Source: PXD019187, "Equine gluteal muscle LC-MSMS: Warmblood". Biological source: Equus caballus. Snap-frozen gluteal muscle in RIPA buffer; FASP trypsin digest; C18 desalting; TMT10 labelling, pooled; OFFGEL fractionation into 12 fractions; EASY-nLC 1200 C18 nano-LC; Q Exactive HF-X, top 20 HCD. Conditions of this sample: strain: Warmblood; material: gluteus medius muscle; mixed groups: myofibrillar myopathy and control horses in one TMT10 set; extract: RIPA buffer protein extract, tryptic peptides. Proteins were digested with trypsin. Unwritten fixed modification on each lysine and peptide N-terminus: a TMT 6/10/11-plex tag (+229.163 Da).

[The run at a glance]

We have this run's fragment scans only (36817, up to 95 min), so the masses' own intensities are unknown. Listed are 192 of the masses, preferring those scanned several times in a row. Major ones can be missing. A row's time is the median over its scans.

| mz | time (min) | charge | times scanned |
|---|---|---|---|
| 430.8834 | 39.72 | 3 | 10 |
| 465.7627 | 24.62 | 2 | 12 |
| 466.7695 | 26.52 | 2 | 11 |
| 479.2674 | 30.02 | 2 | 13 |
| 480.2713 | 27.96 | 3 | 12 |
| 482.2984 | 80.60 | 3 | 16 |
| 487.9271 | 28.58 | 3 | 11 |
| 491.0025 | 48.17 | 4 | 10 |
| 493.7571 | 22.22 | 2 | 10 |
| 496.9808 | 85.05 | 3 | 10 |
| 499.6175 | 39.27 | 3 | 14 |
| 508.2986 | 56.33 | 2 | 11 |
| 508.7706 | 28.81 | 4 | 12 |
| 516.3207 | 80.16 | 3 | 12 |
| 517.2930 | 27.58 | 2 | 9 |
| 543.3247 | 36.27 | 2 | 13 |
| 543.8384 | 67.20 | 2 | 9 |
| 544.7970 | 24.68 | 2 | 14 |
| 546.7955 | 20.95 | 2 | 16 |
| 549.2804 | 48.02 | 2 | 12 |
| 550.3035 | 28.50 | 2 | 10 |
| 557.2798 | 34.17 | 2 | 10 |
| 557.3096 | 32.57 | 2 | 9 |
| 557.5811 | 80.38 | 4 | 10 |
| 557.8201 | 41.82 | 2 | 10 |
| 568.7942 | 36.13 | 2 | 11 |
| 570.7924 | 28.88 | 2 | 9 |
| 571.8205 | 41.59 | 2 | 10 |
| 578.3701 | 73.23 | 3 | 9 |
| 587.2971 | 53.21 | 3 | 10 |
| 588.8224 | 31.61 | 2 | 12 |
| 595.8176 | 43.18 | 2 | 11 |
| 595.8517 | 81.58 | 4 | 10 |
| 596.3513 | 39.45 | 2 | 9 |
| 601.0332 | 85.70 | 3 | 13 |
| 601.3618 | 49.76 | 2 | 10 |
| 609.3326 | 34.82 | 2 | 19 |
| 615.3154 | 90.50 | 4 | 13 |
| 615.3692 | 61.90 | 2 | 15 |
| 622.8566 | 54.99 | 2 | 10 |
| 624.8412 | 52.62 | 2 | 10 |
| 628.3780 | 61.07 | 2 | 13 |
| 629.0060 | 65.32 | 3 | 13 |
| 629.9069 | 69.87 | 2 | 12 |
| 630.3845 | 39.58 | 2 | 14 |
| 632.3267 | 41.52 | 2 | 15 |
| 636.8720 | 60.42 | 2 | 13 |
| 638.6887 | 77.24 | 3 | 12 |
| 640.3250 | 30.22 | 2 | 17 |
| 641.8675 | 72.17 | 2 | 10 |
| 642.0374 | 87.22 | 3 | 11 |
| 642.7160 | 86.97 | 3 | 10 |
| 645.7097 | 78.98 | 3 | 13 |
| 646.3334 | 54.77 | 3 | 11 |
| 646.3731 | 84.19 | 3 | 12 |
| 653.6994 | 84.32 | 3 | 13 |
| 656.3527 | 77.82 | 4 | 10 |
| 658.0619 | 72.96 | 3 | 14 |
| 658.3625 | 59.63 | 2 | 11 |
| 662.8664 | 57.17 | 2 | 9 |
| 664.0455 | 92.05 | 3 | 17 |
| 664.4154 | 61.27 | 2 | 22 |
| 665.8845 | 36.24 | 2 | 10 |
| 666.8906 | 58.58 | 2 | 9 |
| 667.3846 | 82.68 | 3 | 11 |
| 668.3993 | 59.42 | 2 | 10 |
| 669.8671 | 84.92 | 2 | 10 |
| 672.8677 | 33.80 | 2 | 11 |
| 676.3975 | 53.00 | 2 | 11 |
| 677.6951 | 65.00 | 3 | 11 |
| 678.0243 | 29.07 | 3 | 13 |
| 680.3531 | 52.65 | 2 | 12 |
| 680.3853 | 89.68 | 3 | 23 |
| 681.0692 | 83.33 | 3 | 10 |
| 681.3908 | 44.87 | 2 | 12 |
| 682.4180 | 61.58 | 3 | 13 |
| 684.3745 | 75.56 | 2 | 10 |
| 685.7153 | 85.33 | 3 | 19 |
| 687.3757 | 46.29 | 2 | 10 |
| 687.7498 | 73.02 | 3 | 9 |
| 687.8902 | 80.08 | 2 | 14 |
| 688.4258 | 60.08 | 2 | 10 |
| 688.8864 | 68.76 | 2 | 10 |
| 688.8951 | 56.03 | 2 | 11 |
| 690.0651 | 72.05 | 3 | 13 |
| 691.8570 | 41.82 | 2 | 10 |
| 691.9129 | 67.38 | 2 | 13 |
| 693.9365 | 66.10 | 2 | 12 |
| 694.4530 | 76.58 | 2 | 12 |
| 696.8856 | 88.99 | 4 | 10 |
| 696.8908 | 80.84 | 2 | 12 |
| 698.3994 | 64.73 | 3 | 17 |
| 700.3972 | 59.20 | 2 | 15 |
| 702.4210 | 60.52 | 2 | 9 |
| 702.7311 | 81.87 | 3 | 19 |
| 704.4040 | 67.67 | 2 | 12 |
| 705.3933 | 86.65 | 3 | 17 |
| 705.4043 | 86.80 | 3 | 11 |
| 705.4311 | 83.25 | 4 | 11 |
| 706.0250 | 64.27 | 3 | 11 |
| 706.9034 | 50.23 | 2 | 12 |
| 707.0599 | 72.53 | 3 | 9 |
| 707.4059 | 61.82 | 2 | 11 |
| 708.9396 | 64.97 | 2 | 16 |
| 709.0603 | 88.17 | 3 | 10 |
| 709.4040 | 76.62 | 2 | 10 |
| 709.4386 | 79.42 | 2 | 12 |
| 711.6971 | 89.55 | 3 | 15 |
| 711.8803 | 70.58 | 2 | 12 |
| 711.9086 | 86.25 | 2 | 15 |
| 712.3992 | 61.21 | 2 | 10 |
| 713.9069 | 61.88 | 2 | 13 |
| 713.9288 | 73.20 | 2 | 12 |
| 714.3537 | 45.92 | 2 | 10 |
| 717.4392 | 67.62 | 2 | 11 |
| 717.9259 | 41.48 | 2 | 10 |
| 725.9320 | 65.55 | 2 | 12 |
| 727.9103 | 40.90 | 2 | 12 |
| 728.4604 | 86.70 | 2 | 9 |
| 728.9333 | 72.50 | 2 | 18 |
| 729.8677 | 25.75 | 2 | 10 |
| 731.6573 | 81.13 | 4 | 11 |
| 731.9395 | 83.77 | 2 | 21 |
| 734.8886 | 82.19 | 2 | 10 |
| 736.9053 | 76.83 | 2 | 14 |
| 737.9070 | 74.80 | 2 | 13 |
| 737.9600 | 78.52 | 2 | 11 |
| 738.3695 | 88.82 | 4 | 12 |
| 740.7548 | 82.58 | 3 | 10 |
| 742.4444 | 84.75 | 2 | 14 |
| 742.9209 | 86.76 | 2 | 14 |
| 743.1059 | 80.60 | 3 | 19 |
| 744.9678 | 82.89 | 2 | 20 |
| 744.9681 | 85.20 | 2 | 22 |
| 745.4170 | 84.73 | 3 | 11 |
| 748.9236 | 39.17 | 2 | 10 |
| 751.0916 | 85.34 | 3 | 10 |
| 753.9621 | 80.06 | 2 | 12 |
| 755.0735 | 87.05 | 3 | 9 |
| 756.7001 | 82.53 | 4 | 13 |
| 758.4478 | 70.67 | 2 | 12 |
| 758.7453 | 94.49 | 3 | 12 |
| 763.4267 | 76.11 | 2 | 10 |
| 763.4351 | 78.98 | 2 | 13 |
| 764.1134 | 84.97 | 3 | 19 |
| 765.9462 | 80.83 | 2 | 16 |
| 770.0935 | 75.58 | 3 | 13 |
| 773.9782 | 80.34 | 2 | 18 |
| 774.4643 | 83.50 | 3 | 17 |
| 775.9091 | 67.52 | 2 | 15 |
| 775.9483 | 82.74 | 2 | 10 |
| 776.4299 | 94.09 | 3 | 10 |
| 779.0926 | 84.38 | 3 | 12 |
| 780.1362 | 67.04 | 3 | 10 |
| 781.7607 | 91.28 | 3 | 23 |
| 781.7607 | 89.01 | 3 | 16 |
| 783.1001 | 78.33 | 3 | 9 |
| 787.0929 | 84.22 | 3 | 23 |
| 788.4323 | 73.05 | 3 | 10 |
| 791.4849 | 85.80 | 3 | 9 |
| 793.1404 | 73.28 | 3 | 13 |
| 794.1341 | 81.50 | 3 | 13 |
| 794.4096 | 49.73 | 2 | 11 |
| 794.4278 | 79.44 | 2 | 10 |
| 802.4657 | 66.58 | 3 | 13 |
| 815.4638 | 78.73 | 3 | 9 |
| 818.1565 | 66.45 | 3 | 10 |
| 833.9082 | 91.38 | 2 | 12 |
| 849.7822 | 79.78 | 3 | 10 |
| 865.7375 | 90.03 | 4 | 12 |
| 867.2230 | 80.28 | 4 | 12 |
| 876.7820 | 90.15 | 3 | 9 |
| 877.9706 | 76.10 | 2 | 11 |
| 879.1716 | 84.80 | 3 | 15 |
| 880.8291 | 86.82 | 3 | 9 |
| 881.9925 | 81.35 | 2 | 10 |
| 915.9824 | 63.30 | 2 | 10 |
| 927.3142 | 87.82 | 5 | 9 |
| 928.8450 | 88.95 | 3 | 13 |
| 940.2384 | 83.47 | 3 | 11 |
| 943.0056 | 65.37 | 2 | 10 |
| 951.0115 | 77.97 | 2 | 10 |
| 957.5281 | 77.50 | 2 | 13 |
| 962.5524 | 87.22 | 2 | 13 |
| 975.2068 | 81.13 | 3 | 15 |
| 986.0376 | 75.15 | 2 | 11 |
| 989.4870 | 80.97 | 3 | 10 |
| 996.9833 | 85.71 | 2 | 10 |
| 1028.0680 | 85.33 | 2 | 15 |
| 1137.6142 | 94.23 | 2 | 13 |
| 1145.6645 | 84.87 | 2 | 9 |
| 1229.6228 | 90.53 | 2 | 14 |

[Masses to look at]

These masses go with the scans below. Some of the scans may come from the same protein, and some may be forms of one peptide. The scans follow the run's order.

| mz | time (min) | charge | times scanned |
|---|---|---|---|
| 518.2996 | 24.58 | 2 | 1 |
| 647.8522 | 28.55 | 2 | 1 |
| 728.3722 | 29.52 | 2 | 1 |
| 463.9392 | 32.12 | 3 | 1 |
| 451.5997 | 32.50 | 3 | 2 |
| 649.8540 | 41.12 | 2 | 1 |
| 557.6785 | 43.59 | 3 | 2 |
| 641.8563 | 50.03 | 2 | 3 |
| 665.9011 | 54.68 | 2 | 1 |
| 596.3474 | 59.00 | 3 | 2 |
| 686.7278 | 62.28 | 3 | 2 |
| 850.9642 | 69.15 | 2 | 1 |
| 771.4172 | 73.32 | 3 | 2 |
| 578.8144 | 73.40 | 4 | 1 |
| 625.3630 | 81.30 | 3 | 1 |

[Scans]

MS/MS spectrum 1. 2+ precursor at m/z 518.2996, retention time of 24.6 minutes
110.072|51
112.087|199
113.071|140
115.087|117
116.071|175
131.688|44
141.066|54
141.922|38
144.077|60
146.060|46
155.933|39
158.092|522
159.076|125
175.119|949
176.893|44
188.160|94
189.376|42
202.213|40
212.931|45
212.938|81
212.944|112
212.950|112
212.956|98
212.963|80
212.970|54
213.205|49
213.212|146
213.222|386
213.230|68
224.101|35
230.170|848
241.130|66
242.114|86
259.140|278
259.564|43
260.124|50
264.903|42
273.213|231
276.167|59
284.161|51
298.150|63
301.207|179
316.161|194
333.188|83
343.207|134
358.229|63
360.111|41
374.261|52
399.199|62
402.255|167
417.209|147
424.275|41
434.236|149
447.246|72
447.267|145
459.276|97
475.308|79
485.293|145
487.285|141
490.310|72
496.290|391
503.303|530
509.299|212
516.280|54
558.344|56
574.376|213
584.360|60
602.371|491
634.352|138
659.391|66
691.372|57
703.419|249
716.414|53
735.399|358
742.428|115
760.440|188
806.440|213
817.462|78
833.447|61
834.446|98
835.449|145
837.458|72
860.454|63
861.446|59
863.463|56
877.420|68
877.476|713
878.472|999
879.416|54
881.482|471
Top candidate: ATTVTGTR
Estimated confidence: 99%
Annotated peaks: 112.09 (immonium R-NH3); 158.09 (y1-NH3); 175.12 (y1); 230.17 (whole tag); 242.11 (TGT-H2O internal); 259.14 (y2-NH3); 260.12 (TGT internal); 273.21 (a1); 276.17 (y2); 301.21 (b1); 316.16 (y3-NH3); 333.19 (y3); 374.26 (a2); 402.26 (b2); 417.21 (y4-NH3); 434.24 (y4); 475.31 (a3); 485.29 (b3-H2O); 503.30 (b3); 509.30 (p-H2O++); 516.28 (y5-NH3); 574.38 (a4); 584.36 (b4-H2O); 602.37 (b4); 634.35 (y6); 703.42 (b5); 735.40 (y7); 742.43 (b6-H2O); 760.44 (b6)

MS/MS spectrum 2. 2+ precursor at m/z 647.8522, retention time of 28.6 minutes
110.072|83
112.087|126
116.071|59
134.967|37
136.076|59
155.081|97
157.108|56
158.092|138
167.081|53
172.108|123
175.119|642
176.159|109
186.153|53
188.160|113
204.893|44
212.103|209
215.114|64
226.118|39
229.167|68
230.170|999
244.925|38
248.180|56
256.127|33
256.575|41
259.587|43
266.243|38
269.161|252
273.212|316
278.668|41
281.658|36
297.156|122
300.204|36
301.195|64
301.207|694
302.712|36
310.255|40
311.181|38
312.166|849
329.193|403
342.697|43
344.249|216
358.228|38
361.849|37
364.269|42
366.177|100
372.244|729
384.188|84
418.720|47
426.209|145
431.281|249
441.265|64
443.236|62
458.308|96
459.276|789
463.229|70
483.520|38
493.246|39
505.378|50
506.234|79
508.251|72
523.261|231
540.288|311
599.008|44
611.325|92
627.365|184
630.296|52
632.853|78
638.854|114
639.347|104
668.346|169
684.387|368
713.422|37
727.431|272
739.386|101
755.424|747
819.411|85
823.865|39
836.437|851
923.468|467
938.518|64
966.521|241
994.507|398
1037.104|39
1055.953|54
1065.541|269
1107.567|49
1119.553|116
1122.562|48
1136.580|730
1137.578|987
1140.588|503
Top candidate: AASPAGAPNPGR
Estimated confidence: 99%
Annotated peaks: 112.09 (immonium R-NH3); 155.08 (PG internal); 157.11 (y1-H2O); 158.09 (y1-NH3); 175.12 (y1); 212.10 (PN internal); 215.11 (y2-NH3); 226.12 (PAG internal); 230.17 (whole tag); 256.13 (ASP internal); 273.21 (a1); 297.16 (PAGA internal); 301.21 (b1); 311.18 (y3-H2O); 312.17 (y3-NH3); 329.19 (y3); 344.25 (a2); 366.18 (PNPG internal); 372.24 (b2); 418.72 (y9++); 426.21 (y4-NH3); 431.28 (a3); 441.27 (b3-H2O); 443.24 (y4); 459.28 (b3); 508.25 (PAGAPN internal); 523.26 (y5-NH3); 540.29 (y5); 611.33 (y6); 627.37 (b5); 638.85 (p-H2O++); 639.35 (p-NH3++); 668.35 (y7); 684.39 (b6); 727.43 (a7); 739.39 (y8); 755.42 (b7); 819.41 (y9-NH3); 836.44 (y9); 923.47 (y10); 938.52 (a9); 966.52 (b9); 994.51 (y11)

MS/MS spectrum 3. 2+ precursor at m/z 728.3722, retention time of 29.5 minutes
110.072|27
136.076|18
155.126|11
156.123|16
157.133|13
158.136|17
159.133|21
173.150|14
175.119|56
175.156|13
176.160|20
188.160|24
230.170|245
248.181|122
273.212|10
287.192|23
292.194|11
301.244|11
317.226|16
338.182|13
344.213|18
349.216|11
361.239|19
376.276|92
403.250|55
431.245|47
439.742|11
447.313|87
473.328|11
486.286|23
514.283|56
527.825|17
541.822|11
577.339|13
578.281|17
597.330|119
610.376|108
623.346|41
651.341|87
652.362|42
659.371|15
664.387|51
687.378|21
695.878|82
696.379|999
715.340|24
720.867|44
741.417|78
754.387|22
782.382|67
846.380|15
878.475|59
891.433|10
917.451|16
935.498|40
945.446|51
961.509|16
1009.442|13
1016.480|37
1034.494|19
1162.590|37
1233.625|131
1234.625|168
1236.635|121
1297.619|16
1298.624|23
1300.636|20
Top candidate: GGSM(ox)HMYAK
Estimated confidence: 99%
Annotated peaks: 110.07 (immonium H); 136.08 (immonium Y); 230.17 (whole tag); 287.19 (b1); 344.21 (b2); 376.28 (y1); 403.25 (a3); 431.25 (b3); 439.74 (y5++); 447.31 (y2); 514.28 (b4-CH4SO); 578.28 (b4); 610.38 (y3); 651.34 (b5-CH4SO); 696.38 (p-CH4SO++); 715.34 (b5); 741.42 (y4); 782.38 (b6-CH4SO); 846.38 (b6); 878.48 (y5); 945.45 (b7-CH4SO); 961.51 (y6-CH4SO); 1009.44 (b7); 1016.48 (b8-CH4SO)

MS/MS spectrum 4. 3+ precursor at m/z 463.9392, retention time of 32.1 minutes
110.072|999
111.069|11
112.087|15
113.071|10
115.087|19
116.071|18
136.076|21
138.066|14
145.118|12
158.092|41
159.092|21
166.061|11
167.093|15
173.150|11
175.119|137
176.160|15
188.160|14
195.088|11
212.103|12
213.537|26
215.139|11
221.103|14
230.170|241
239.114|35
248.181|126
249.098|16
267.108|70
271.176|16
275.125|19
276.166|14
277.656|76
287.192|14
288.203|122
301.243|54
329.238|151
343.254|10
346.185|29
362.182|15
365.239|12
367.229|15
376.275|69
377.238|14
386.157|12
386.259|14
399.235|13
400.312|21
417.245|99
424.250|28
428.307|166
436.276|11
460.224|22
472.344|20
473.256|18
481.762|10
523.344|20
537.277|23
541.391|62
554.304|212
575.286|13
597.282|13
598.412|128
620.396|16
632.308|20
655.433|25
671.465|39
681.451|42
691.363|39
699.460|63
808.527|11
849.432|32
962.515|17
Top candidate: VVLGTHHELR
Estimated confidence: 99%
Annotated peaks: 110.07 (immonium H); 112.09 (immonium R-NH3); 158.09 (y1-NH3); 175.12 (y1); 221.10 (TH-H2O internal); 230.17 (whole tag); 239.11 (TH internal); 249.10 (HE-H2O internal); 267.11 (HE internal); 271.18 (y2-NH3); 275.13 (HH internal); 277.66 (y4++); 288.20 (y2); 301.24 (a1); 329.24 (b1); 346.19 (y5++); 399.24 (y3-H2O); 400.31 (a2); 417.25 (y3); 428.31 (b2); 481.76 (y8++); 537.28 (y4-NH3); 541.39 (b3); 554.30 (y4); 598.41 (b4); 671.47 (a5); 681.45 (b5-H2O); 691.36 (y5); 699.46 (b5); 849.43 (y7); 962.52 (y8)

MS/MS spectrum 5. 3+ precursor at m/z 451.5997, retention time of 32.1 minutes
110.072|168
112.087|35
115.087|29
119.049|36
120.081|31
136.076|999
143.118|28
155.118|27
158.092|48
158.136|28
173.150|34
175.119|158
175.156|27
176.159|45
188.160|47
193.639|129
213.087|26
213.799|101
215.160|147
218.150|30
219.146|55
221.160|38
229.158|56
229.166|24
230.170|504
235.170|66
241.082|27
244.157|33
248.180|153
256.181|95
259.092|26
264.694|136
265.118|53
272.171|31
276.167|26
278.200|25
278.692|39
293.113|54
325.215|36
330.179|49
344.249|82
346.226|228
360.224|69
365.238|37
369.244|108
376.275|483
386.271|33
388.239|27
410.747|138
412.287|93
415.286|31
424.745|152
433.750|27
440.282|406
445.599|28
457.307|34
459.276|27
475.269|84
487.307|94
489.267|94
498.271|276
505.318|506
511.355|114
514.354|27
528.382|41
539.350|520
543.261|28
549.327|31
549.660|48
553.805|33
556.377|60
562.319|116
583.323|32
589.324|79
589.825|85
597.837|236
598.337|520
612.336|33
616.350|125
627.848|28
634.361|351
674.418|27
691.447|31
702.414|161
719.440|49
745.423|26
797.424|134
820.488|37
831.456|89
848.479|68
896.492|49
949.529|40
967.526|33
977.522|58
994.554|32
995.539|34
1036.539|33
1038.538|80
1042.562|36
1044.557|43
Top candidate: RAVYEEK
Estimated confidence: 85%
Annotated peaks: 112.09 (immonium R-NH3); 136.08 (immonium Y); 193.64 (b1++); 229.16 (b2++); 230.17 (whole tag); 241.08 (EE-H2O internal); 244.16 (y2-H2O++); 259.09 (EE internal); 265.12 (YE-CO internal); 278.69 (b3++); 293.11 (YE internal); 360.22 (b4++); 376.28 (y1); 386.27 (b1); 424.75 (b5++); 440.28 (b2-NH3); 445.60 (p-H2O+++); 457.31 (b2); 487.31 (y2-H2O); 489.27 (b6++); 505.32 (y2); 528.38 (a3); 539.35 (b3-NH3); 556.38 (b3); 616.35 (y3-H2O); 634.36 (y3); 691.45 (a4); 702.41 (b4-NH3); 719.44 (b4); 797.42 (y4); 820.49 (a5); 831.46 (b5-NH3); 848.48 (b5); 896.49 (y5); 949.53 (a6); 967.53 (y6); 977.52 (b6)

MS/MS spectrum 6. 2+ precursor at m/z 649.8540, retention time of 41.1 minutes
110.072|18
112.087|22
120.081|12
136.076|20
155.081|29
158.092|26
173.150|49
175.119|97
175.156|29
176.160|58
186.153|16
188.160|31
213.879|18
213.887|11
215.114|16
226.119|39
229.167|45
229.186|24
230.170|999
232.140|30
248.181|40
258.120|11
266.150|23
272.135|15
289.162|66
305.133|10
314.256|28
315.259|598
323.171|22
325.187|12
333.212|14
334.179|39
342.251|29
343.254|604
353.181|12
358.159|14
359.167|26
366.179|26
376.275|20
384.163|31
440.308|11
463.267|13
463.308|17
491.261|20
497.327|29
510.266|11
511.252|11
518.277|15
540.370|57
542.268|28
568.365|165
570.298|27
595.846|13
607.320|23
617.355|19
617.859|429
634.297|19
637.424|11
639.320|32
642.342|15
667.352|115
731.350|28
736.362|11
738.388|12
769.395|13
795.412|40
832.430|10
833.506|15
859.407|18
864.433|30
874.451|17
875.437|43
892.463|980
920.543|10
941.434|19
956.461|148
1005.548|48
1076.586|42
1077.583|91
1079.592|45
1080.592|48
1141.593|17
Top candidate: IPGAPPASM(ox)GR
Estimated confidence: 99%
Annotated peaks: 112.09 (immonium R-NH3); 158.09 (y1-NH3); 175.12 (y1); 215.11 (y2-NH3); 226.12 (PGA internal); 230.17 (whole tag); 232.14 (y2); 266.15 (APP internal); 315.26 (a1); 323.17 (PGAP internal); 334.18 (y7-CH4SO++); 343.25 (b1); 353.18 (PPAS internal); 366.18 (y7++); 440.31 (b2); 491.26 (PGAPPA internal); 497.33 (b3); 540.37 (a4); 568.37 (b4); 570.30 (y6-CH4SO); 617.86 (p-CH4SO++); 634.30 (y6); 667.35 (y7-CH4SO); 731.35 (y7); 738.39 (y8-CH4SO); 795.41 (y9-CH4SO); 833.51 (b7); 859.41 (y9); 892.46 (y10-CH4SO); 920.54 (b8); 956.46 (y10)

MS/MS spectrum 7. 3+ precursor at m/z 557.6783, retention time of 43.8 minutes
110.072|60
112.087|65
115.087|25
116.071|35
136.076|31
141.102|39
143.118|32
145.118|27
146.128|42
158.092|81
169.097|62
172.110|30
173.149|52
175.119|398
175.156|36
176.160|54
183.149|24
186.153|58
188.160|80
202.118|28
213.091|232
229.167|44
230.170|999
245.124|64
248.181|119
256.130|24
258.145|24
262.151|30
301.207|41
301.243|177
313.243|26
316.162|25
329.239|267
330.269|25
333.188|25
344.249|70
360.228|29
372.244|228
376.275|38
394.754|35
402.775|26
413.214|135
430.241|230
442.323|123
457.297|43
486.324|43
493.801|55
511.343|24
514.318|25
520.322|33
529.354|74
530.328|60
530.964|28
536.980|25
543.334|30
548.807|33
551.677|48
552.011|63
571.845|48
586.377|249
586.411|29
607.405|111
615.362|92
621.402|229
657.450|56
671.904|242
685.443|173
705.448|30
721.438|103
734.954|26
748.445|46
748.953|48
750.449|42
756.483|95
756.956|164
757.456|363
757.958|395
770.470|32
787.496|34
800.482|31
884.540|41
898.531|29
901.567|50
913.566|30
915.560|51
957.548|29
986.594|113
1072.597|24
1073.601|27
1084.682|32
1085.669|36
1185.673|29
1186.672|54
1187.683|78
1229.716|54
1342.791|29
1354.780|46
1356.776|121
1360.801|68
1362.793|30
Top candidate: VLSGVAQKPASR
Estimated confidence: 99%
Annotated peaks: 112.09 (immonium R-NH3); 141.10 (PA-CO internal); 158.09 (y1-NH3); 169.10 (PA internal); 175.12 (y1); 230.17 (whole tag); 245.12 (y2-NH3); 256.13 (PAS internal); 258.15 (LSG internal); 262.15 (y2); 301.24 (a1); 316.16 (y3-NH3); 329.24 (b1); 333.19 (y3); 413.21 (y4-NH3); 430.24 (y4); 442.32 (b2); 486.32 (QK internal); 493.80 (y7++); 511.34 (b3-H2O); 529.35 (b3); 543.33 (y8++); 551.68 (p-H2O+++); 552.01 (p-NH3+++); 571.85 (y9++); 586.38 (b4); 615.36 (y10++); 621.40 (b8++); 657.45 (a5); 671.90 (y11++); 685.44 (b5); 705.45 (b10++); 756.48 (b6); 770.47 (y5-NH3); 787.50 (y5); 884.54 (b7); 898.53 (y6-NH3); 915.56 (y6); 986.59 (y7); 1085.67 (y8); 1229.72 (y10); 1342.79 (y11)

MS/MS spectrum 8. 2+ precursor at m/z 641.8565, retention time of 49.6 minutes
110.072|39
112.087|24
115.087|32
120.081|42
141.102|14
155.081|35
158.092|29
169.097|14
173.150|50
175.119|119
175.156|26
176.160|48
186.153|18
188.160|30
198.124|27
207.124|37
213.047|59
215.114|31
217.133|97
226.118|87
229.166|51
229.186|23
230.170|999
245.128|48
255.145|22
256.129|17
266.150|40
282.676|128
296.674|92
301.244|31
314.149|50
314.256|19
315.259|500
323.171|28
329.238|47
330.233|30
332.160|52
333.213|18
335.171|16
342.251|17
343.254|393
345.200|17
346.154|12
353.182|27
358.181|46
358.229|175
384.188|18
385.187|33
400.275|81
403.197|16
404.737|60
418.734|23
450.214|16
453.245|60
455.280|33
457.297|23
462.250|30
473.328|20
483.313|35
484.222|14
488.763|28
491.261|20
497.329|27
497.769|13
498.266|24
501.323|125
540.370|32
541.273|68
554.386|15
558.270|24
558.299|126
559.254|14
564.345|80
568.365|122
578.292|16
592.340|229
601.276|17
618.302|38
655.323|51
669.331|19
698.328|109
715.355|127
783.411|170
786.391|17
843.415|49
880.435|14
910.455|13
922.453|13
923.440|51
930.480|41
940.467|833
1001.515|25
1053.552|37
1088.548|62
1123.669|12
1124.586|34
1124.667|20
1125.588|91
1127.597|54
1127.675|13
Against scan 6, this peptide measures about 16.00 Da lighter. The peaks in common include scan 6's b1, b3, b4 and y1. Shifted by that mass, divided by the ion's charge: scan 6's y6 to 618.30, y7 to 715.36, y7++ to 358.18, y9 to 843.42, y10 to 940.47.
Top candidate: IPGAPPASMGR
Estimated confidence: 99%
Annotated peaks: 112.09 (immonium R-NH3); 158.09 (y1-NH3); 175.12 (y1); 215.11 (y2-NH3); 226.12 (PGA internal); 230.17 (whole tag); 256.13 (PAS internal); 266.15 (APP internal); 315.26 (a1); 323.17 (PGAP internal); 343.25 (b1); 346.15 (y3-NH3); 353.18 (PPAS internal); 358.18 (y7++); 385.19 (y8-NH3++); 450.21 (y4); 484.22 (PPASM internal); 491.26 (PGAPPA internal); 497.33 (b3); 540.37 (a4); 568.37 (b4); 601.28 (y6-NH3); 618.30 (y6); 698.33 (y7-NH3); 715.36 (y7); 786.39 (y8); 843.42 (y9); 922.45 (y10-H2O); 923.44 (y10-NH3); 940.47 (y10)

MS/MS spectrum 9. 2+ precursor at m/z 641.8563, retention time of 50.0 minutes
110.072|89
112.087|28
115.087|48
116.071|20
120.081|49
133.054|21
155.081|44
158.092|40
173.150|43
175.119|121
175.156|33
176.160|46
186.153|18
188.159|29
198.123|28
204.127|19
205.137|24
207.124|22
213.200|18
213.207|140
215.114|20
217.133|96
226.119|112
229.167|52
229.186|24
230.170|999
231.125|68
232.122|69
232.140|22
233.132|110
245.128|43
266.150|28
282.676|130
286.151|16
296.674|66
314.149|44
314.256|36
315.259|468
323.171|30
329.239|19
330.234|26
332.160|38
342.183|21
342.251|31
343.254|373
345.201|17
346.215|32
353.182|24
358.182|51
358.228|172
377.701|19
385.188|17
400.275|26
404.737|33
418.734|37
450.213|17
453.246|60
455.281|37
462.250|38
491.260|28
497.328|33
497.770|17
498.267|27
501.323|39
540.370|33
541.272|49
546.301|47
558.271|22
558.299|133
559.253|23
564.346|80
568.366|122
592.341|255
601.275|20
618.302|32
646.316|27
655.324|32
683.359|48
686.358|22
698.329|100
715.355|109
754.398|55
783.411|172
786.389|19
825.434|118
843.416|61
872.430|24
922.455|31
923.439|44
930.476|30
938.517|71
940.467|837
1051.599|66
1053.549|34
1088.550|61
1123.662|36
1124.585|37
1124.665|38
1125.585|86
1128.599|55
The same precursor as scan 8 and at about the same time. Shared peaks include that scan's y1, y4, y6, y7, y7++, y8, y9 and y10.
Top candidate: IPGAPPASMGR
Estimated confidence: 99%
Annotated peaks: 112.09 (immonium R-NH3); 158.09 (y1-NH3); 175.12 (y1); 215.11 (y2-NH3); 226.12 (PGA internal); 230.17 (whole tag); 232.14 (y2); 266.15 (APP internal); 315.26 (a1); 323.17 (PGAP internal); 343.25 (b1); 353.18 (PPAS internal); 358.18 (y7++); 385.19 (y8-NH3++); 450.21 (y4); 491.26 (PGAPPA internal); 497.33 (b3); 540.37 (a4); 568.37 (b4); 601.28 (y6-NH3); 618.30 (y6); 698.33 (y7-NH3); 715.36 (y7); 786.39 (y8); 843.42 (y9); 922.46 (y10-H2O); 923.44 (y10-NH3); 940.47 (y10)

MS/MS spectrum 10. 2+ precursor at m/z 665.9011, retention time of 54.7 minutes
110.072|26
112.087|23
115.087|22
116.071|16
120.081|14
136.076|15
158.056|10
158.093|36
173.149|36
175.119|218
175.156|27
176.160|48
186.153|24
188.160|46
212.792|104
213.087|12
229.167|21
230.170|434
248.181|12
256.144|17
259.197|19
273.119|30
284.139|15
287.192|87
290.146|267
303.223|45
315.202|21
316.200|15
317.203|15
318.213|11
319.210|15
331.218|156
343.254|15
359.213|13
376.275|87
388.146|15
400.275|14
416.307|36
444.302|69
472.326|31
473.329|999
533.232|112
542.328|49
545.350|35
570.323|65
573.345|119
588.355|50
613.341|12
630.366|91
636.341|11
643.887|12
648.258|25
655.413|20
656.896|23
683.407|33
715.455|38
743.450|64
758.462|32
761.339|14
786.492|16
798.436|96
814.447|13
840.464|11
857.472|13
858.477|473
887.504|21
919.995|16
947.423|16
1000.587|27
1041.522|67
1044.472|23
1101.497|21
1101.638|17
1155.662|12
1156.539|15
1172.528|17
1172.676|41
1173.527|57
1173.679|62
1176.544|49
Top candidate: TLEGIDPK
Estimated confidence: 99%
Annotated peaks: 213.09 (DP internal); 230.17 (whole tag); 303.22 (a1); 331.22 (b1); 376.28 (y1); 416.31 (a2); 444.30 (b2); 473.33 (y2); 545.35 (a3); 573.35 (b3); 588.36 (y3); 630.37 (b4); 656.90 (p-H2O++); 715.46 (a5); 743.45 (b5); 758.46 (y5); 840.46 (b6-H2O); 858.48 (b6); 887.50 (y6); 1000.59 (y7)
Another precursor seems to contribute: GPWLDQDDR (2+, m/z 665.83): 175.12 (y1); 290.15 (y2); 533.23 (y4); 570.32 (b3); 648.26 (y5); 683.41 (b4); 761.34 (y6); 798.44 (b5); 947.42 (y7); 1041.52 (b7); 1044.47 (y8); 1156.54 (b8)

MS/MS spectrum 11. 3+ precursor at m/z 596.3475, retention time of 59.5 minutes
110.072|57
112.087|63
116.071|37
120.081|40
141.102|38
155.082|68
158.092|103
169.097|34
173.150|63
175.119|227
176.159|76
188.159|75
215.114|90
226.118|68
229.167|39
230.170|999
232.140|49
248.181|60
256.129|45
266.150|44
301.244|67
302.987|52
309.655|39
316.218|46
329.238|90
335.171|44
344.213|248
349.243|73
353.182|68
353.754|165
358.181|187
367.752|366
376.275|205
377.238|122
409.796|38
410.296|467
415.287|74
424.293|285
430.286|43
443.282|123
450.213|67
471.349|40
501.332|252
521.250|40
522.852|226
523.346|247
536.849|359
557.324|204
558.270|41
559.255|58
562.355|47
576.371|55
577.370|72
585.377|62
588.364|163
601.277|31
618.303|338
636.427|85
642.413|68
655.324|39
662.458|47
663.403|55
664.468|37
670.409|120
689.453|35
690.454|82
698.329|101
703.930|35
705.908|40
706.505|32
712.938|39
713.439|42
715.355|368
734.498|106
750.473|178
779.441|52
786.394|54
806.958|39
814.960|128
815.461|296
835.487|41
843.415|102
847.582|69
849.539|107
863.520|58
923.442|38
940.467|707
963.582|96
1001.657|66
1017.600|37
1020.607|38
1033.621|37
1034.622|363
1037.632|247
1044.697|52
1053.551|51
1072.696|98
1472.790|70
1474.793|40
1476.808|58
Relative to scan 8, the neutral mass is about 504.32 Da heavier. Recurring here: that scan's y1, y4, y6, y7, y7++, y8, y9 and y10. Moved by the same mass: scan 8's b1 to 847.58 (b3 here), b3 to 1001.66 (b5 here), b4 to 1072.70 (b6 here).
Top candidate: FKIPGAPPASMGR
Estimated confidence: 99%
Annotated peaks: 112.09 (immonium R-NH3); 120.08 (immonium F); 141.10 (AP-CO internal); 155.08 (PG internal); 158.09 (y1-NH3); 169.10 (AP internal); 175.12 (y1); 215.11 (y2-NH3); 226.12 (PGA internal); 230.17 (whole tag); 232.14 (y2); 256.13 (PAS internal); 266.15 (APP internal); 309.66 (y6++); 349.24 (a1); 353.18 (PPAS internal); 358.18 (y7++); 367.75 (b2++); 377.24 (b1); 415.29 (b3-H2O++); 424.29 (b3++); 450.21 (y4); 471.35 (KI internal); 501.33 (b5++); 521.25 (y5); 536.85 (b6++); 576.37 (b7-H2O++); 585.38 (b7++); 601.28 (y6-NH3); 618.30 (y6); 698.33 (y7-NH3); 703.93 (b10-H2O++); 705.91 (y12++); 706.51 (a2); 712.94 (b10++); 713.44 (b10++ iso1); 715.36 (y7); 734.50 (b2); 786.39 (y8); 843.42 (y9); 847.58 (b3); 923.44 (y10-NH3); 940.47 (y10); 1001.66 (b5); 1044.70 (a6); 1053.55 (y11); 1072.70 (b6)

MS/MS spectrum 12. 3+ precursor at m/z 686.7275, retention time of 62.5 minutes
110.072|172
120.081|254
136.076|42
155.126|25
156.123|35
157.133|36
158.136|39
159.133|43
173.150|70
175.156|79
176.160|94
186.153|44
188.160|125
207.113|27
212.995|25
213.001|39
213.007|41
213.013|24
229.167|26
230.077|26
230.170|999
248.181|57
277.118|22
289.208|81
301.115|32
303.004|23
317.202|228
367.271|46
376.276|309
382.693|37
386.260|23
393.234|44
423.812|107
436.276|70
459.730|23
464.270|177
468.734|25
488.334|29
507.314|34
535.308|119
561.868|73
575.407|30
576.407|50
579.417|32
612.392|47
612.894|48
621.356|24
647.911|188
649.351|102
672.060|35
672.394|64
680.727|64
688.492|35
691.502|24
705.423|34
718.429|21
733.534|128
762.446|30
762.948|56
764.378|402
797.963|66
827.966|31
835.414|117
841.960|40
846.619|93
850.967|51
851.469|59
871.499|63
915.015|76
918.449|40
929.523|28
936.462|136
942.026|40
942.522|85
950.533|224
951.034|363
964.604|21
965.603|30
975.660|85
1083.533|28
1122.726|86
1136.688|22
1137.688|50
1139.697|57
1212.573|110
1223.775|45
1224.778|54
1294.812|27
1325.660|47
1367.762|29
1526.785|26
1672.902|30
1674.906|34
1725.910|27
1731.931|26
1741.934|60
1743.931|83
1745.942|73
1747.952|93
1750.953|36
Top candidate: SFANDATFEIKK
Estimated confidence: 99%
Annotated peaks: 120.08 (immonium F); 230.08 (ND internal); 230.17 (whole tag); 277.12 (FE internal); 289.21 (a1); 301.12 (AND internal); 317.20 (b1); 367.27 (y2++); 376.28 (y1); 423.81 (y3++); 436.28 (a2); 464.27 (b2); 488.33 (y4++); 507.31 (a3); 535.31 (b3); 561.87 (y5++); 612.39 (y6++); 612.89 (y6++ iso1); 621.36 (a4); 647.91 (y7++); 649.35 (b4); 680.73 (p-H2O+++); 705.42 (y8++); 733.53 (y2); 762.45 (y9++); 764.38 (b5); 797.96 (y10++); 835.41 (b6); 841.96 (b11++); 846.62 (y3); 871.50 (y11++); 918.45 (b7-H2O); 936.46 (b7); 975.66 (y4); 1083.53 (b8); 1122.73 (y5); 1212.57 (b9); 1223.78 (y6); 1224.78 (y6 iso1); 1294.81 (y7); 1325.66 (b10)

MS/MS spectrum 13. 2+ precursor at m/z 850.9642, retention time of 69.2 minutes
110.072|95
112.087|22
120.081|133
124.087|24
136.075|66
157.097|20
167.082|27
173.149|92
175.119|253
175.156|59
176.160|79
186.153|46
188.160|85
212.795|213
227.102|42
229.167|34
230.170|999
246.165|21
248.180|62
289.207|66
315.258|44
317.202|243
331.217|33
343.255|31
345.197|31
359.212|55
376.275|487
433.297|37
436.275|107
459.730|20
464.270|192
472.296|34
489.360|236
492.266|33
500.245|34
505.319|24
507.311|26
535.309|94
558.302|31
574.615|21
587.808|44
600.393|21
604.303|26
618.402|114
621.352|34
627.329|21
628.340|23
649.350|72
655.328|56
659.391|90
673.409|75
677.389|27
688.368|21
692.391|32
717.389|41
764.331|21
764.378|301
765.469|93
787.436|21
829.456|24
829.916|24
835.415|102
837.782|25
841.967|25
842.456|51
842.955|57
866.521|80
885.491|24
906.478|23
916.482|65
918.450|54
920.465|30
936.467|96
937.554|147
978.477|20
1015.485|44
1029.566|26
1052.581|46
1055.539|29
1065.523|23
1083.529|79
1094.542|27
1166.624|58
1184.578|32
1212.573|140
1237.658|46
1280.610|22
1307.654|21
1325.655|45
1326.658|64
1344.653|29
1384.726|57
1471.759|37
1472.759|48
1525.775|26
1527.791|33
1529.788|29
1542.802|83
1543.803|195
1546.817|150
Relative to scan 12, the neutral mass is about 357.25 Da lighter. The peaks in common include that scan's b4, b5, b6, b7, b8, b9, b10 and y1. Shifted by that mass: that scan's y3 to 489.36 (y2 here), y4 to 618.40 (y3 here), y5 to 765.47 (y4 here), y6 to 866.52 (y5 here), y7 to 937.55 (y6 here).
Top candidate: SFANDATFEIK
Estimated confidence: 99%
Annotated peaks: 120.08 (immonium F); 230.17 (whole tag); 289.21 (a1); 317.20 (b1); 376.28 (y1); 436.28 (a2); 464.27 (b2); 489.36 (y2); 507.31 (a3); 535.31 (b3); 600.39 (y3-H2O); 618.40 (y3); 621.35 (a4); 649.35 (b4); 764.38 (b5); 765.47 (y4); 835.42 (b6); 841.97 (p-H2O++); 842.46 (p-NH3++); 842.96 (p-NH3++ iso1); 866.52 (y5); 918.45 (b7-H2O); 936.47 (b7); 937.55 (y6); 1052.58 (y7); 1055.54 (a8); 1065.52 (b8-H2O); 1083.53 (b8); 1166.62 (y8); 1184.58 (a9); 1212.57 (b9); 1237.66 (y9); 1307.65 (b10-H2O); 1325.66 (b10); 1326.66 (b10 iso1); 1384.73 (y10)

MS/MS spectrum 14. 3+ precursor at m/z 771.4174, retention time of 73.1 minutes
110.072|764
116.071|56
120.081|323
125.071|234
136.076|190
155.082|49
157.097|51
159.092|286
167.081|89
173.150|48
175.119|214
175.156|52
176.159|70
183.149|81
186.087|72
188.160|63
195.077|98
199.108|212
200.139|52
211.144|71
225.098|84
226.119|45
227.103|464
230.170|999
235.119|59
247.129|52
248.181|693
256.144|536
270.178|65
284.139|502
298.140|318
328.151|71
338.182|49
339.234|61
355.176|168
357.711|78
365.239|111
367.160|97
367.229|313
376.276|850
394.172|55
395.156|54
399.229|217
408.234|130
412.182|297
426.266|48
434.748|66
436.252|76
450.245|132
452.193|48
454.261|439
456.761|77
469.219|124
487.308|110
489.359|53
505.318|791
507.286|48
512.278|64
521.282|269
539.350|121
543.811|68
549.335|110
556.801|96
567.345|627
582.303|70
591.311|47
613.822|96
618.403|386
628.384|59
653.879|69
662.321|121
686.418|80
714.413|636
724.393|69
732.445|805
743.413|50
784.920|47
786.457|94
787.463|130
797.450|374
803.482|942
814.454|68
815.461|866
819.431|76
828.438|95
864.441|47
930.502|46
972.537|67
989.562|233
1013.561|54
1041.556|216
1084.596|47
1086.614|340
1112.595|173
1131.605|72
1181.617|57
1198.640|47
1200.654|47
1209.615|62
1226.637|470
Top candidate: HSIFTPEANPWANLEK
Estimated confidence: 99%
Annotated peaks: 110.07 (immonium H); 120.08 (immonium F); 159.09 (immonium W); 186.09 (AN internal); 199.11 (TP internal); 227.10 (PE internal); 230.17 (whole tag); 256.14 (PW-CO internal); 284.14 (PW internal); 298.14 (PEA internal); 328.15 (TPE internal); 339.23 (a1); 355.18 (PWA internal); 357.71 (b4++); 367.23 (b1); 376.28 (y1); 399.23 (b5-H2O++); 408.23 (b5++); 412.18 (PEAN internal); 426.27 (a2); 436.25 (b2-H2O); 454.26 (b2); 456.76 (b6++); 469.22 (ANPW internal); 487.31 (y2-H2O); 505.32 (y2); 512.28 (b7-H2O++); 521.28 (b7++); 539.35 (a3); 543.81 (y7++); 549.34 (b3-H2O); 556.80 (b8++); 567.35 (b3); 582.30 (PWANL internal); 613.82 (b9++); 618.40 (y3); 686.42 (a4); 714.41 (b4); 732.45 (y4); 786.46 (y5-NH3); 787.46 (a5); 797.45 (b5-H2O); 803.48 (y5); 815.46 (b5); 972.54 (y6-NH3); 989.56 (y6); 1013.56 (a7); 1041.56 (b7); 1084.60 (a8); 1086.61 (y7); 1112.60 (b8); 1198.64 (a9); 1200.65 (y8); 1209.62 (b9-NH3); 1226.64 (b9)

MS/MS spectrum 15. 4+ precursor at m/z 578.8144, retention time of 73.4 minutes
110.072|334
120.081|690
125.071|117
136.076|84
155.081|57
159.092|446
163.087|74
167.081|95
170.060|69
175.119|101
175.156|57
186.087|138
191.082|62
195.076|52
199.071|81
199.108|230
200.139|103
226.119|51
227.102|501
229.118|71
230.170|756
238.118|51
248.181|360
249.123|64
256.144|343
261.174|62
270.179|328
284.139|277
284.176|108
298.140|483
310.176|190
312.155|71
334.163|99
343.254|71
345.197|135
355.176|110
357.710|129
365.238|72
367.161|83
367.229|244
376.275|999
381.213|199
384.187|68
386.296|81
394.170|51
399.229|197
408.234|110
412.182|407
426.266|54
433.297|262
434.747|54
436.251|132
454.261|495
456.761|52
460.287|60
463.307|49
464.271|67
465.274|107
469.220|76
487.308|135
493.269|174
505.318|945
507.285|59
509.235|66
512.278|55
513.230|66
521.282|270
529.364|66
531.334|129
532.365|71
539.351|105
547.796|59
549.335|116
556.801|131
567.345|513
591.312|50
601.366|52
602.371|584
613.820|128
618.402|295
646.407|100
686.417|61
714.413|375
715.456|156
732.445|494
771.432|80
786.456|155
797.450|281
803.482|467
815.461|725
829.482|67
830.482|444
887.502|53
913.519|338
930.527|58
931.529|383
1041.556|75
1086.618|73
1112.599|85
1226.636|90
The same neutral mass as scan 14, in a different charge state and at about the same time. Recurring here: scan 14's b9, b9++, y1, y2, y3, y4, y5 and y7.
Top candidate: HSIFTPEANPWANLEK
Estimated confidence: 99%
Annotated peaks: 110.07 (immonium H); 120.08 (immonium F); 159.09 (immonium W); 186.09 (AN internal); 199.11 (TP internal); 227.10 (PE internal); 230.17 (whole tag); 249.12 (FT internal); 256.14 (PW-CO internal); 284.14 (PW internal); 284.18 (b3++); 298.14 (PEA internal); 355.18 (PWA internal); 357.71 (b4++); 367.23 (b1); 376.28 (y1); 399.23 (b5-H2O++); 408.23 (b5++); 412.18 (PEAN internal); 426.27 (a2); 436.25 (b2-H2O); 454.26 (b2); 456.76 (b6++); 469.22 (ANPW internal); 487.31 (y2-H2O); 505.32 (y2); 509.24 (PEANP internal); 512.28 (b7-H2O++); 521.28 (b7++); 539.35 (a3); 547.80 (b8-H2O++); 549.34 (b3-H2O); 556.80 (b8++); 567.35 (b3); 613.82 (b9++); 618.40 (y3); 686.42 (a4); 714.41 (b4); 732.45 (y4); 786.46 (y5-NH3); 797.45 (b5-H2O); 803.48 (y5); 815.46 (b5); 1041.56 (b7); 1086.62 (y7); 1112.60 (b8); 1226.64 (b9)

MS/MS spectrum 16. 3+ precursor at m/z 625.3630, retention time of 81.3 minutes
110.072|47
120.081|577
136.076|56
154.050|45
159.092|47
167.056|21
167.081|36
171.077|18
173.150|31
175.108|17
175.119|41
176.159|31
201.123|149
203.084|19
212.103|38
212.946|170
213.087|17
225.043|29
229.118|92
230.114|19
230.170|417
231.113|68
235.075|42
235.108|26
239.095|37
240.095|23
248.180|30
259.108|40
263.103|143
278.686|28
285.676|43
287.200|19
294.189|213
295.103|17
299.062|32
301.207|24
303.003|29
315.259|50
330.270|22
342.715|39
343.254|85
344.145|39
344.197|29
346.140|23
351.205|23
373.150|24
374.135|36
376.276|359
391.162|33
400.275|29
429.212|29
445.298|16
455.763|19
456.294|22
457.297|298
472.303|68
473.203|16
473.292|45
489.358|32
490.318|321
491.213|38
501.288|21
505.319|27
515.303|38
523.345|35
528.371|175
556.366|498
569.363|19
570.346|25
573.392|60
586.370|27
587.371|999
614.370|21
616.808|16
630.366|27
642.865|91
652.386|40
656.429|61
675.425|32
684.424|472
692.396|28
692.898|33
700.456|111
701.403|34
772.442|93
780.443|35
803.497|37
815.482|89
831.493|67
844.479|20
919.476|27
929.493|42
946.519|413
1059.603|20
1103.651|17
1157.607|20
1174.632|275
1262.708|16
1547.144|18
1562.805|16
Top candidate: LGGVQFDIDLPNK
Estimated confidence: 99%
Annotated peaks: 120.08 (immonium F); 201.12 (DI-CO internal); 212.10 (PN internal); 229.12 (DI internal); 230.17 (whole tag); 235.11 (FD-CO internal); 263.10 (FD internal); 285.68 (y3-NH3++); 294.19 (y3++); 315.26 (a1); 343.25 (b1); 344.15 (DID internal); 376.28 (y1); 391.16 (QFD internal); 400.28 (b2); 457.30 (b3); 472.30 (y2-H2O); 473.29 (y2-NH3); 490.32 (y2); 491.21 (FDID internal); 528.37 (a4); 556.37 (b4); 569.36 (y3-H2O); 570.35 (y3-NH3); 587.37 (y3); 656.43 (a5); 684.42 (b5); 700.46 (y4); 803.50 (a6); 815.48 (y5); 831.49 (b6); 929.49 (b7-NH3); 946.52 (b7); 1059.60 (b8); 1157.61 (b9-NH3); 1174.63 (b9)

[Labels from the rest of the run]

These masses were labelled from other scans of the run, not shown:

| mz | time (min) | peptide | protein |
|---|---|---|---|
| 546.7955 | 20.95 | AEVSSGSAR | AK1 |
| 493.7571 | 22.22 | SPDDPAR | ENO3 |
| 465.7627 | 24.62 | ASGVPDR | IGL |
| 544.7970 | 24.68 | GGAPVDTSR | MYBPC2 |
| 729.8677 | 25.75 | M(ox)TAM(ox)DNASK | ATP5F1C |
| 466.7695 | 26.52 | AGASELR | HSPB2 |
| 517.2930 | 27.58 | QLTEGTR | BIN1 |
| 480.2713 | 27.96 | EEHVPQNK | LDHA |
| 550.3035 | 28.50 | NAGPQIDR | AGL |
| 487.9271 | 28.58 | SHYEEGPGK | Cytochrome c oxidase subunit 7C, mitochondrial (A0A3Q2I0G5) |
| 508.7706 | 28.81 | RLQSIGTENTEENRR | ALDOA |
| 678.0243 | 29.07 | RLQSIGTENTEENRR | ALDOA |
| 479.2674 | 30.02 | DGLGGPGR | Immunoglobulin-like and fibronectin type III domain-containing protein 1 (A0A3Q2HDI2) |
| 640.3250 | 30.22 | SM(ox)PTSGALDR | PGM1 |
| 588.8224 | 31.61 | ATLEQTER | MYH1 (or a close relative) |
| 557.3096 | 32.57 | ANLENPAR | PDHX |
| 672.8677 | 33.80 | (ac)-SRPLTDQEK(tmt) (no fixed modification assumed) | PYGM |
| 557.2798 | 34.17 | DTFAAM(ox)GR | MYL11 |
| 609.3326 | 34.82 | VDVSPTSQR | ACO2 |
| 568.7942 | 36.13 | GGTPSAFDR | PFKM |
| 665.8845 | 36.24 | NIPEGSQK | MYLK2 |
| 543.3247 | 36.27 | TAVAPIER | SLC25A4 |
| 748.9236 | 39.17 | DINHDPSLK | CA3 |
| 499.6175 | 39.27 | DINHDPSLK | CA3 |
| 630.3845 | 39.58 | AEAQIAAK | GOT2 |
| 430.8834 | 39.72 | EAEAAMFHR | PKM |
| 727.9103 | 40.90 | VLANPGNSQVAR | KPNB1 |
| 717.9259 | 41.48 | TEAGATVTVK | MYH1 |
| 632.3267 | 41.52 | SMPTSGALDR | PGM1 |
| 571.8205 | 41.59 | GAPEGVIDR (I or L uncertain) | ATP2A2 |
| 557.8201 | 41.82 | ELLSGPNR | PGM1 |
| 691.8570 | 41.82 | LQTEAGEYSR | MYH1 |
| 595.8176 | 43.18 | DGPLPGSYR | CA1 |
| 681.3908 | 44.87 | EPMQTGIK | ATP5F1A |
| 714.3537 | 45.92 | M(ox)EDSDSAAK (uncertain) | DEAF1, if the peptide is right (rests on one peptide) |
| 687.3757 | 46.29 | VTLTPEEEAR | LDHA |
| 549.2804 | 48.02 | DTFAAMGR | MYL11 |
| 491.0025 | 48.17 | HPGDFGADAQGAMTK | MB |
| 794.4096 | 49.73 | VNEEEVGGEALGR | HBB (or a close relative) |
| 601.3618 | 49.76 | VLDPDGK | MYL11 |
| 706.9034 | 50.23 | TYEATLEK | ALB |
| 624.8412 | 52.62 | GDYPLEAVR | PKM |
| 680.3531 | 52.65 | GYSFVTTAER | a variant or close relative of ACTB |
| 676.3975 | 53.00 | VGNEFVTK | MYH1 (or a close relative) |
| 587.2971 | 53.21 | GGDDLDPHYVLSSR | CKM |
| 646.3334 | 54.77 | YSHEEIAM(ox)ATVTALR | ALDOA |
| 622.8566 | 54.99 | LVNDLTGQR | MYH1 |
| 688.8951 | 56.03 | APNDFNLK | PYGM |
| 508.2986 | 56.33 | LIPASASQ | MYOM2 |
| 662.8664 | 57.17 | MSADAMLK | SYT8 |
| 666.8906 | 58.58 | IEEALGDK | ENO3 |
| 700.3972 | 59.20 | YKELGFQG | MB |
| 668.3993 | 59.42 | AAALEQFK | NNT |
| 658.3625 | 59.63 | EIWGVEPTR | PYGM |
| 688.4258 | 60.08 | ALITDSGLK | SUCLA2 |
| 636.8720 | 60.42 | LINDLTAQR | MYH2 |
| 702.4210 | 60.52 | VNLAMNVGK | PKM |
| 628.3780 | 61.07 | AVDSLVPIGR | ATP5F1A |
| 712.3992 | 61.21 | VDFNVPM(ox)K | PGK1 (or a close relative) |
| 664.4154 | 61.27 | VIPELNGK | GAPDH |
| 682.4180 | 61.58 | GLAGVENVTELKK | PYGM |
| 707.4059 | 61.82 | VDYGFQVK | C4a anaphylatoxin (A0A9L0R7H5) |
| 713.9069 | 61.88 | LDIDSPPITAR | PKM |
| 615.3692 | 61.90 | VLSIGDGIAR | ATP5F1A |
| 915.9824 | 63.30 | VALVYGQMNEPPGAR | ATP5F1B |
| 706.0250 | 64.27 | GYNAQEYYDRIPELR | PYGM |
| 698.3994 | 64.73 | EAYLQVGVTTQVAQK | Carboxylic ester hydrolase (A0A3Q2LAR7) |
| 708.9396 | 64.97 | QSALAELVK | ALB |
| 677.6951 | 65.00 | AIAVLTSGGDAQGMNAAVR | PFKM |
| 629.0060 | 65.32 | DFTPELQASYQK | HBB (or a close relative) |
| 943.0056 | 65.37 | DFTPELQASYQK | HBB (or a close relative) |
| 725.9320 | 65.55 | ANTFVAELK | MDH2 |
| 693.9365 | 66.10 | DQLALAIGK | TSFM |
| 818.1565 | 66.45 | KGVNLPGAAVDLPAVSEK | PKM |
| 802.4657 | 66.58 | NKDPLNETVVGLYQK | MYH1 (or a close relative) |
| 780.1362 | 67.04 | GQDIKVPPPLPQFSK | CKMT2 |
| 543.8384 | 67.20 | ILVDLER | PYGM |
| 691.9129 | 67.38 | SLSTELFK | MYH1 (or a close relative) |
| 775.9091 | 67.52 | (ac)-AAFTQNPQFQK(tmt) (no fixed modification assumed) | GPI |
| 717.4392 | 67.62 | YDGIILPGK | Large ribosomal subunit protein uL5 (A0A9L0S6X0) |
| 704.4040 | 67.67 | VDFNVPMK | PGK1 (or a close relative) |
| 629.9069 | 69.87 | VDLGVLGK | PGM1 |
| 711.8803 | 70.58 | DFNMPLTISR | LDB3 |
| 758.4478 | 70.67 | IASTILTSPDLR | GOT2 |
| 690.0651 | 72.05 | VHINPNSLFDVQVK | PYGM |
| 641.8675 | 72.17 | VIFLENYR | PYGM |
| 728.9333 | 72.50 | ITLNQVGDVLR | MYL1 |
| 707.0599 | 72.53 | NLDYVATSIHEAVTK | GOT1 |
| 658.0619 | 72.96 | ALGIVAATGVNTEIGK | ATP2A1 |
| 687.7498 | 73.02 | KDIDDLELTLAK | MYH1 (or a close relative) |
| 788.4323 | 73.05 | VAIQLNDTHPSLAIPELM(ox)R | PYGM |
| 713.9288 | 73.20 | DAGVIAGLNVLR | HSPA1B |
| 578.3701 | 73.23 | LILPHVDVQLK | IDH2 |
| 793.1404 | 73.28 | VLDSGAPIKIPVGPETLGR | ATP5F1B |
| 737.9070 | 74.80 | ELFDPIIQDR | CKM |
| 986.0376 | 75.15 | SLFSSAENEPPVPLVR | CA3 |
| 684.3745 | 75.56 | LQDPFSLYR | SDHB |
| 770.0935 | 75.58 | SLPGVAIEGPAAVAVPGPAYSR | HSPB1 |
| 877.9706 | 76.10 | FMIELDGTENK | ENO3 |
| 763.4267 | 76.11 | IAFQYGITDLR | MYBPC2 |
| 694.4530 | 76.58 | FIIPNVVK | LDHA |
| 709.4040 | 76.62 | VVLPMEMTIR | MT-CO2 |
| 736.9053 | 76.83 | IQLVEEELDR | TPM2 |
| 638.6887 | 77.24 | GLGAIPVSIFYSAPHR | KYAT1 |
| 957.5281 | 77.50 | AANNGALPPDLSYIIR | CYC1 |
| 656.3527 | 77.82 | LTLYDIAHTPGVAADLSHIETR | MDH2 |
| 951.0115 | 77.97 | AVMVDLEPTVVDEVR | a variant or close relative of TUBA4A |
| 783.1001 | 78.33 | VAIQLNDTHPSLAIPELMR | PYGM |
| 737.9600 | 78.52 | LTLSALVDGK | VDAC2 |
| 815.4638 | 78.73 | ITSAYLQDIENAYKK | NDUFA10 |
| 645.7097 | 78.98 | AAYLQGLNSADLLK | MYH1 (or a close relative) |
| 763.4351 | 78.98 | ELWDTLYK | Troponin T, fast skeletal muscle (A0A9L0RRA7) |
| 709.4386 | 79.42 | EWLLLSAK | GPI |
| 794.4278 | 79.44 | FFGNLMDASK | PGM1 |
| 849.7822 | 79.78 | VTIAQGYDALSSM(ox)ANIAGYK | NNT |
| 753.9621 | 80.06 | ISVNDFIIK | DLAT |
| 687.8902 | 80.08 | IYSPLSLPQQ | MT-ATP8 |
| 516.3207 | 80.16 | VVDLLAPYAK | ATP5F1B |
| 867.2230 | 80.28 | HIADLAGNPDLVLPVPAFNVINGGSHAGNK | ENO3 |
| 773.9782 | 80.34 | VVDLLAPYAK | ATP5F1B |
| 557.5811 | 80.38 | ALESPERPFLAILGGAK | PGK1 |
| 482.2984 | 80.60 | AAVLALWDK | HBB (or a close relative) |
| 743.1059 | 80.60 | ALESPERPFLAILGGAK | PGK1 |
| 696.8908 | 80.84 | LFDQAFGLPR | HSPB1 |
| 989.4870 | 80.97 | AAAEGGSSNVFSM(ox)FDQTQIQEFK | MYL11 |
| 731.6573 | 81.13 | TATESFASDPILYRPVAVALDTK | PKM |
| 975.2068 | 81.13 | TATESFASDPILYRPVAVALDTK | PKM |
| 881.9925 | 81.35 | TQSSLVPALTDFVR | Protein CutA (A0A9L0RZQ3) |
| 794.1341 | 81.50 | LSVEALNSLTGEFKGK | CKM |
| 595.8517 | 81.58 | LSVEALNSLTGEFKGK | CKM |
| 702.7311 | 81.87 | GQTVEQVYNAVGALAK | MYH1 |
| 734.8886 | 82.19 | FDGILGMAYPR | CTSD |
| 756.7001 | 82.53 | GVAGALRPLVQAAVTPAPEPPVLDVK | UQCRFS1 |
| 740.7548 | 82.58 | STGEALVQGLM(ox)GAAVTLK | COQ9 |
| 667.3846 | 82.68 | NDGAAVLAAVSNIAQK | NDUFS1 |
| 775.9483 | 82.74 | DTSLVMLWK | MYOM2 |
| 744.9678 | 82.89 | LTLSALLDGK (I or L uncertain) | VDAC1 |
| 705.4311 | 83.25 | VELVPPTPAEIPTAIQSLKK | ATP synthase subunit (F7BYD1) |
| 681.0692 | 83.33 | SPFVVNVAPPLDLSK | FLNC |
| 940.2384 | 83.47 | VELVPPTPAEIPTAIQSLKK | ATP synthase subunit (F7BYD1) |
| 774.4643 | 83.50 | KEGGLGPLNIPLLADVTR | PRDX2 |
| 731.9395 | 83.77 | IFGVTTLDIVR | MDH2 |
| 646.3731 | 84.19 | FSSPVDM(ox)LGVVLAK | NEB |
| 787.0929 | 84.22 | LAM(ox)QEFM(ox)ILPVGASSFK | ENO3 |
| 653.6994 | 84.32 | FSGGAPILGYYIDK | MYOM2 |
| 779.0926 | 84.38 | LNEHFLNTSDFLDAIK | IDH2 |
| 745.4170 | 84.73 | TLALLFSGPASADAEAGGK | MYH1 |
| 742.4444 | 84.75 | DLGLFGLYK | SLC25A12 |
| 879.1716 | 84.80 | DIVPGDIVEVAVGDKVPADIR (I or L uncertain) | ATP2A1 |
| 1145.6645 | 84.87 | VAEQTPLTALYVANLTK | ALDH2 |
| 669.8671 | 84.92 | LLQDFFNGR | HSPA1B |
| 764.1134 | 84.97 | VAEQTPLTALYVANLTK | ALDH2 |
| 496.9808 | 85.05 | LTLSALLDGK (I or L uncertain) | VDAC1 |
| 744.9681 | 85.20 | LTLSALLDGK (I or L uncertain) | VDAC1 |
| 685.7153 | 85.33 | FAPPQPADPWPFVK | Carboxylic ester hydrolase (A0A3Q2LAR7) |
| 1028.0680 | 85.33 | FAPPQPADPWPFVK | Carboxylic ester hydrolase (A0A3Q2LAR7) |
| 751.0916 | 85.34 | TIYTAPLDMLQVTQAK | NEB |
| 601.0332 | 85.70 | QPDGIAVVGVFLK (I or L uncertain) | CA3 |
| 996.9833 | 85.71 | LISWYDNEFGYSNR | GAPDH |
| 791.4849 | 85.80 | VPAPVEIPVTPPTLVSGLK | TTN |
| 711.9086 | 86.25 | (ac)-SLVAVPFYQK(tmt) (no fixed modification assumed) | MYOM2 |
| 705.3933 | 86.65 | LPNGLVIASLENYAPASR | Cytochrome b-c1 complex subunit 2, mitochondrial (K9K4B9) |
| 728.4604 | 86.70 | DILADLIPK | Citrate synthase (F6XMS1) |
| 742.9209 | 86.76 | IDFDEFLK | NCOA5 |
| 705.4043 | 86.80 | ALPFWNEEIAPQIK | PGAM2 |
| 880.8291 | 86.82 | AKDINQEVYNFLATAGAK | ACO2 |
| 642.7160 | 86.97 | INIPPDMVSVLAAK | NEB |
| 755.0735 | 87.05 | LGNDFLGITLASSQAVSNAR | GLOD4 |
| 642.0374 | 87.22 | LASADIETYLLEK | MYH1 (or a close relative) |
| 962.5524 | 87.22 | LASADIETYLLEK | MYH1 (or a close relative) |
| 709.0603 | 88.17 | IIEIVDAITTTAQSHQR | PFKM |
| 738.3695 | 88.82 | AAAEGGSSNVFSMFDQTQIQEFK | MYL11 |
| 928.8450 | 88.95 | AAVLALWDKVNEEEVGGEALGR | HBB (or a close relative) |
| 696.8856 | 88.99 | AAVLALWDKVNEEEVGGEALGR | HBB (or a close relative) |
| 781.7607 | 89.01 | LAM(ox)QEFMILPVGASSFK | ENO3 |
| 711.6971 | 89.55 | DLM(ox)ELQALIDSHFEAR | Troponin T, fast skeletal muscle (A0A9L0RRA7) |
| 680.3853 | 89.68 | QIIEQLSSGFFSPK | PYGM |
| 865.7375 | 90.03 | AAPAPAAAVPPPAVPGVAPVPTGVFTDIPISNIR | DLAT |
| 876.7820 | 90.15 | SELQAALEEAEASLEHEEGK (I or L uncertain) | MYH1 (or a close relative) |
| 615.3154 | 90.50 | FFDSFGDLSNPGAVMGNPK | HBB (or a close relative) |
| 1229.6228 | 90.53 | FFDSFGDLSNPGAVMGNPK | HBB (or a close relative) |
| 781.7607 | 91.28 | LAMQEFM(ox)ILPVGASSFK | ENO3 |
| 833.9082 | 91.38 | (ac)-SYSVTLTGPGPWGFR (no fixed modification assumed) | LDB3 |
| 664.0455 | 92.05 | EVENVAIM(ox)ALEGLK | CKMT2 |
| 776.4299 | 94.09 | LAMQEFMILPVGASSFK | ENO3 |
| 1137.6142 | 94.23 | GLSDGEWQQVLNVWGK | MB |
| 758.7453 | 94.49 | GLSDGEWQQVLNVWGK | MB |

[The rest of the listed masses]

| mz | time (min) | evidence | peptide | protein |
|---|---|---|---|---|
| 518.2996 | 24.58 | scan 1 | ATTVTGTR | PLG |
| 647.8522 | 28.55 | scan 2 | AASPAGAPNPGR | TTC9 |
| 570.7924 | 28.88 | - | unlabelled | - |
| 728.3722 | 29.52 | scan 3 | GGSM(ox)HMYAK | PDHA1 |
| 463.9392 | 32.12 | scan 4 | VVLGTHHELR | PLG |
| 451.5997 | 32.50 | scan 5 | RAVYEEK | TTN |
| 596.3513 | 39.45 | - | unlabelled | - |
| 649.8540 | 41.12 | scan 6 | IPGAPPASM(ox)GR | GDI2 |
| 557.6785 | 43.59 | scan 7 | VLSGVAQKPASR | PDHA1 |
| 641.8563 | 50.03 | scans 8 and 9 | IPGAPPASMGR | GDI2 |
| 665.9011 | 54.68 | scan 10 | TLEGIDPK | GDI2 |
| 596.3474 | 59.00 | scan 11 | FKIPGAPPASMGR | GDI2 |
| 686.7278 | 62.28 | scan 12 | SFANDATFEIKK | PDHA1 |
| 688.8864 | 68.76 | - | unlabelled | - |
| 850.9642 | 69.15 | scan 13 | SFANDATFEIK | PDHA1 |
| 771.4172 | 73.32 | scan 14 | HSIFTPEANPWANLEK | PLG |
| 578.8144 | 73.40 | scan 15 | HSIFTPEANPWANLEK | PLG |
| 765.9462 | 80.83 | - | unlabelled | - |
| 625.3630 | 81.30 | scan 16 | LGGVQFDIDLPNK | Copper transport protein ATOX1 (A0A9L0RWE3) |
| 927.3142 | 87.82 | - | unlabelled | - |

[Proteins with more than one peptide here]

- Scans 1, 4, 14 and 15: 3 peptides of Plasminogen (PLG, P80010). These scans cover residues 22-29, 41-56 and 163-172 of its 338 residues.
- Scans 3, 7, 12 and 13: 4 peptides of Pyruvate dehydrogenase E1 component subunit alpha (PDHA1, F6WQM7). These scans cover residues 11-22, 29-40 and 157-165 of its 397 residues.
- Scans 6, 8, 9, 10 and 11: 3 peptides of Rab GDP dissociation inhibitor (GDI2, A0A9L0TG45). These scans cover residues 78-90 and 179-186 of its 467 residues.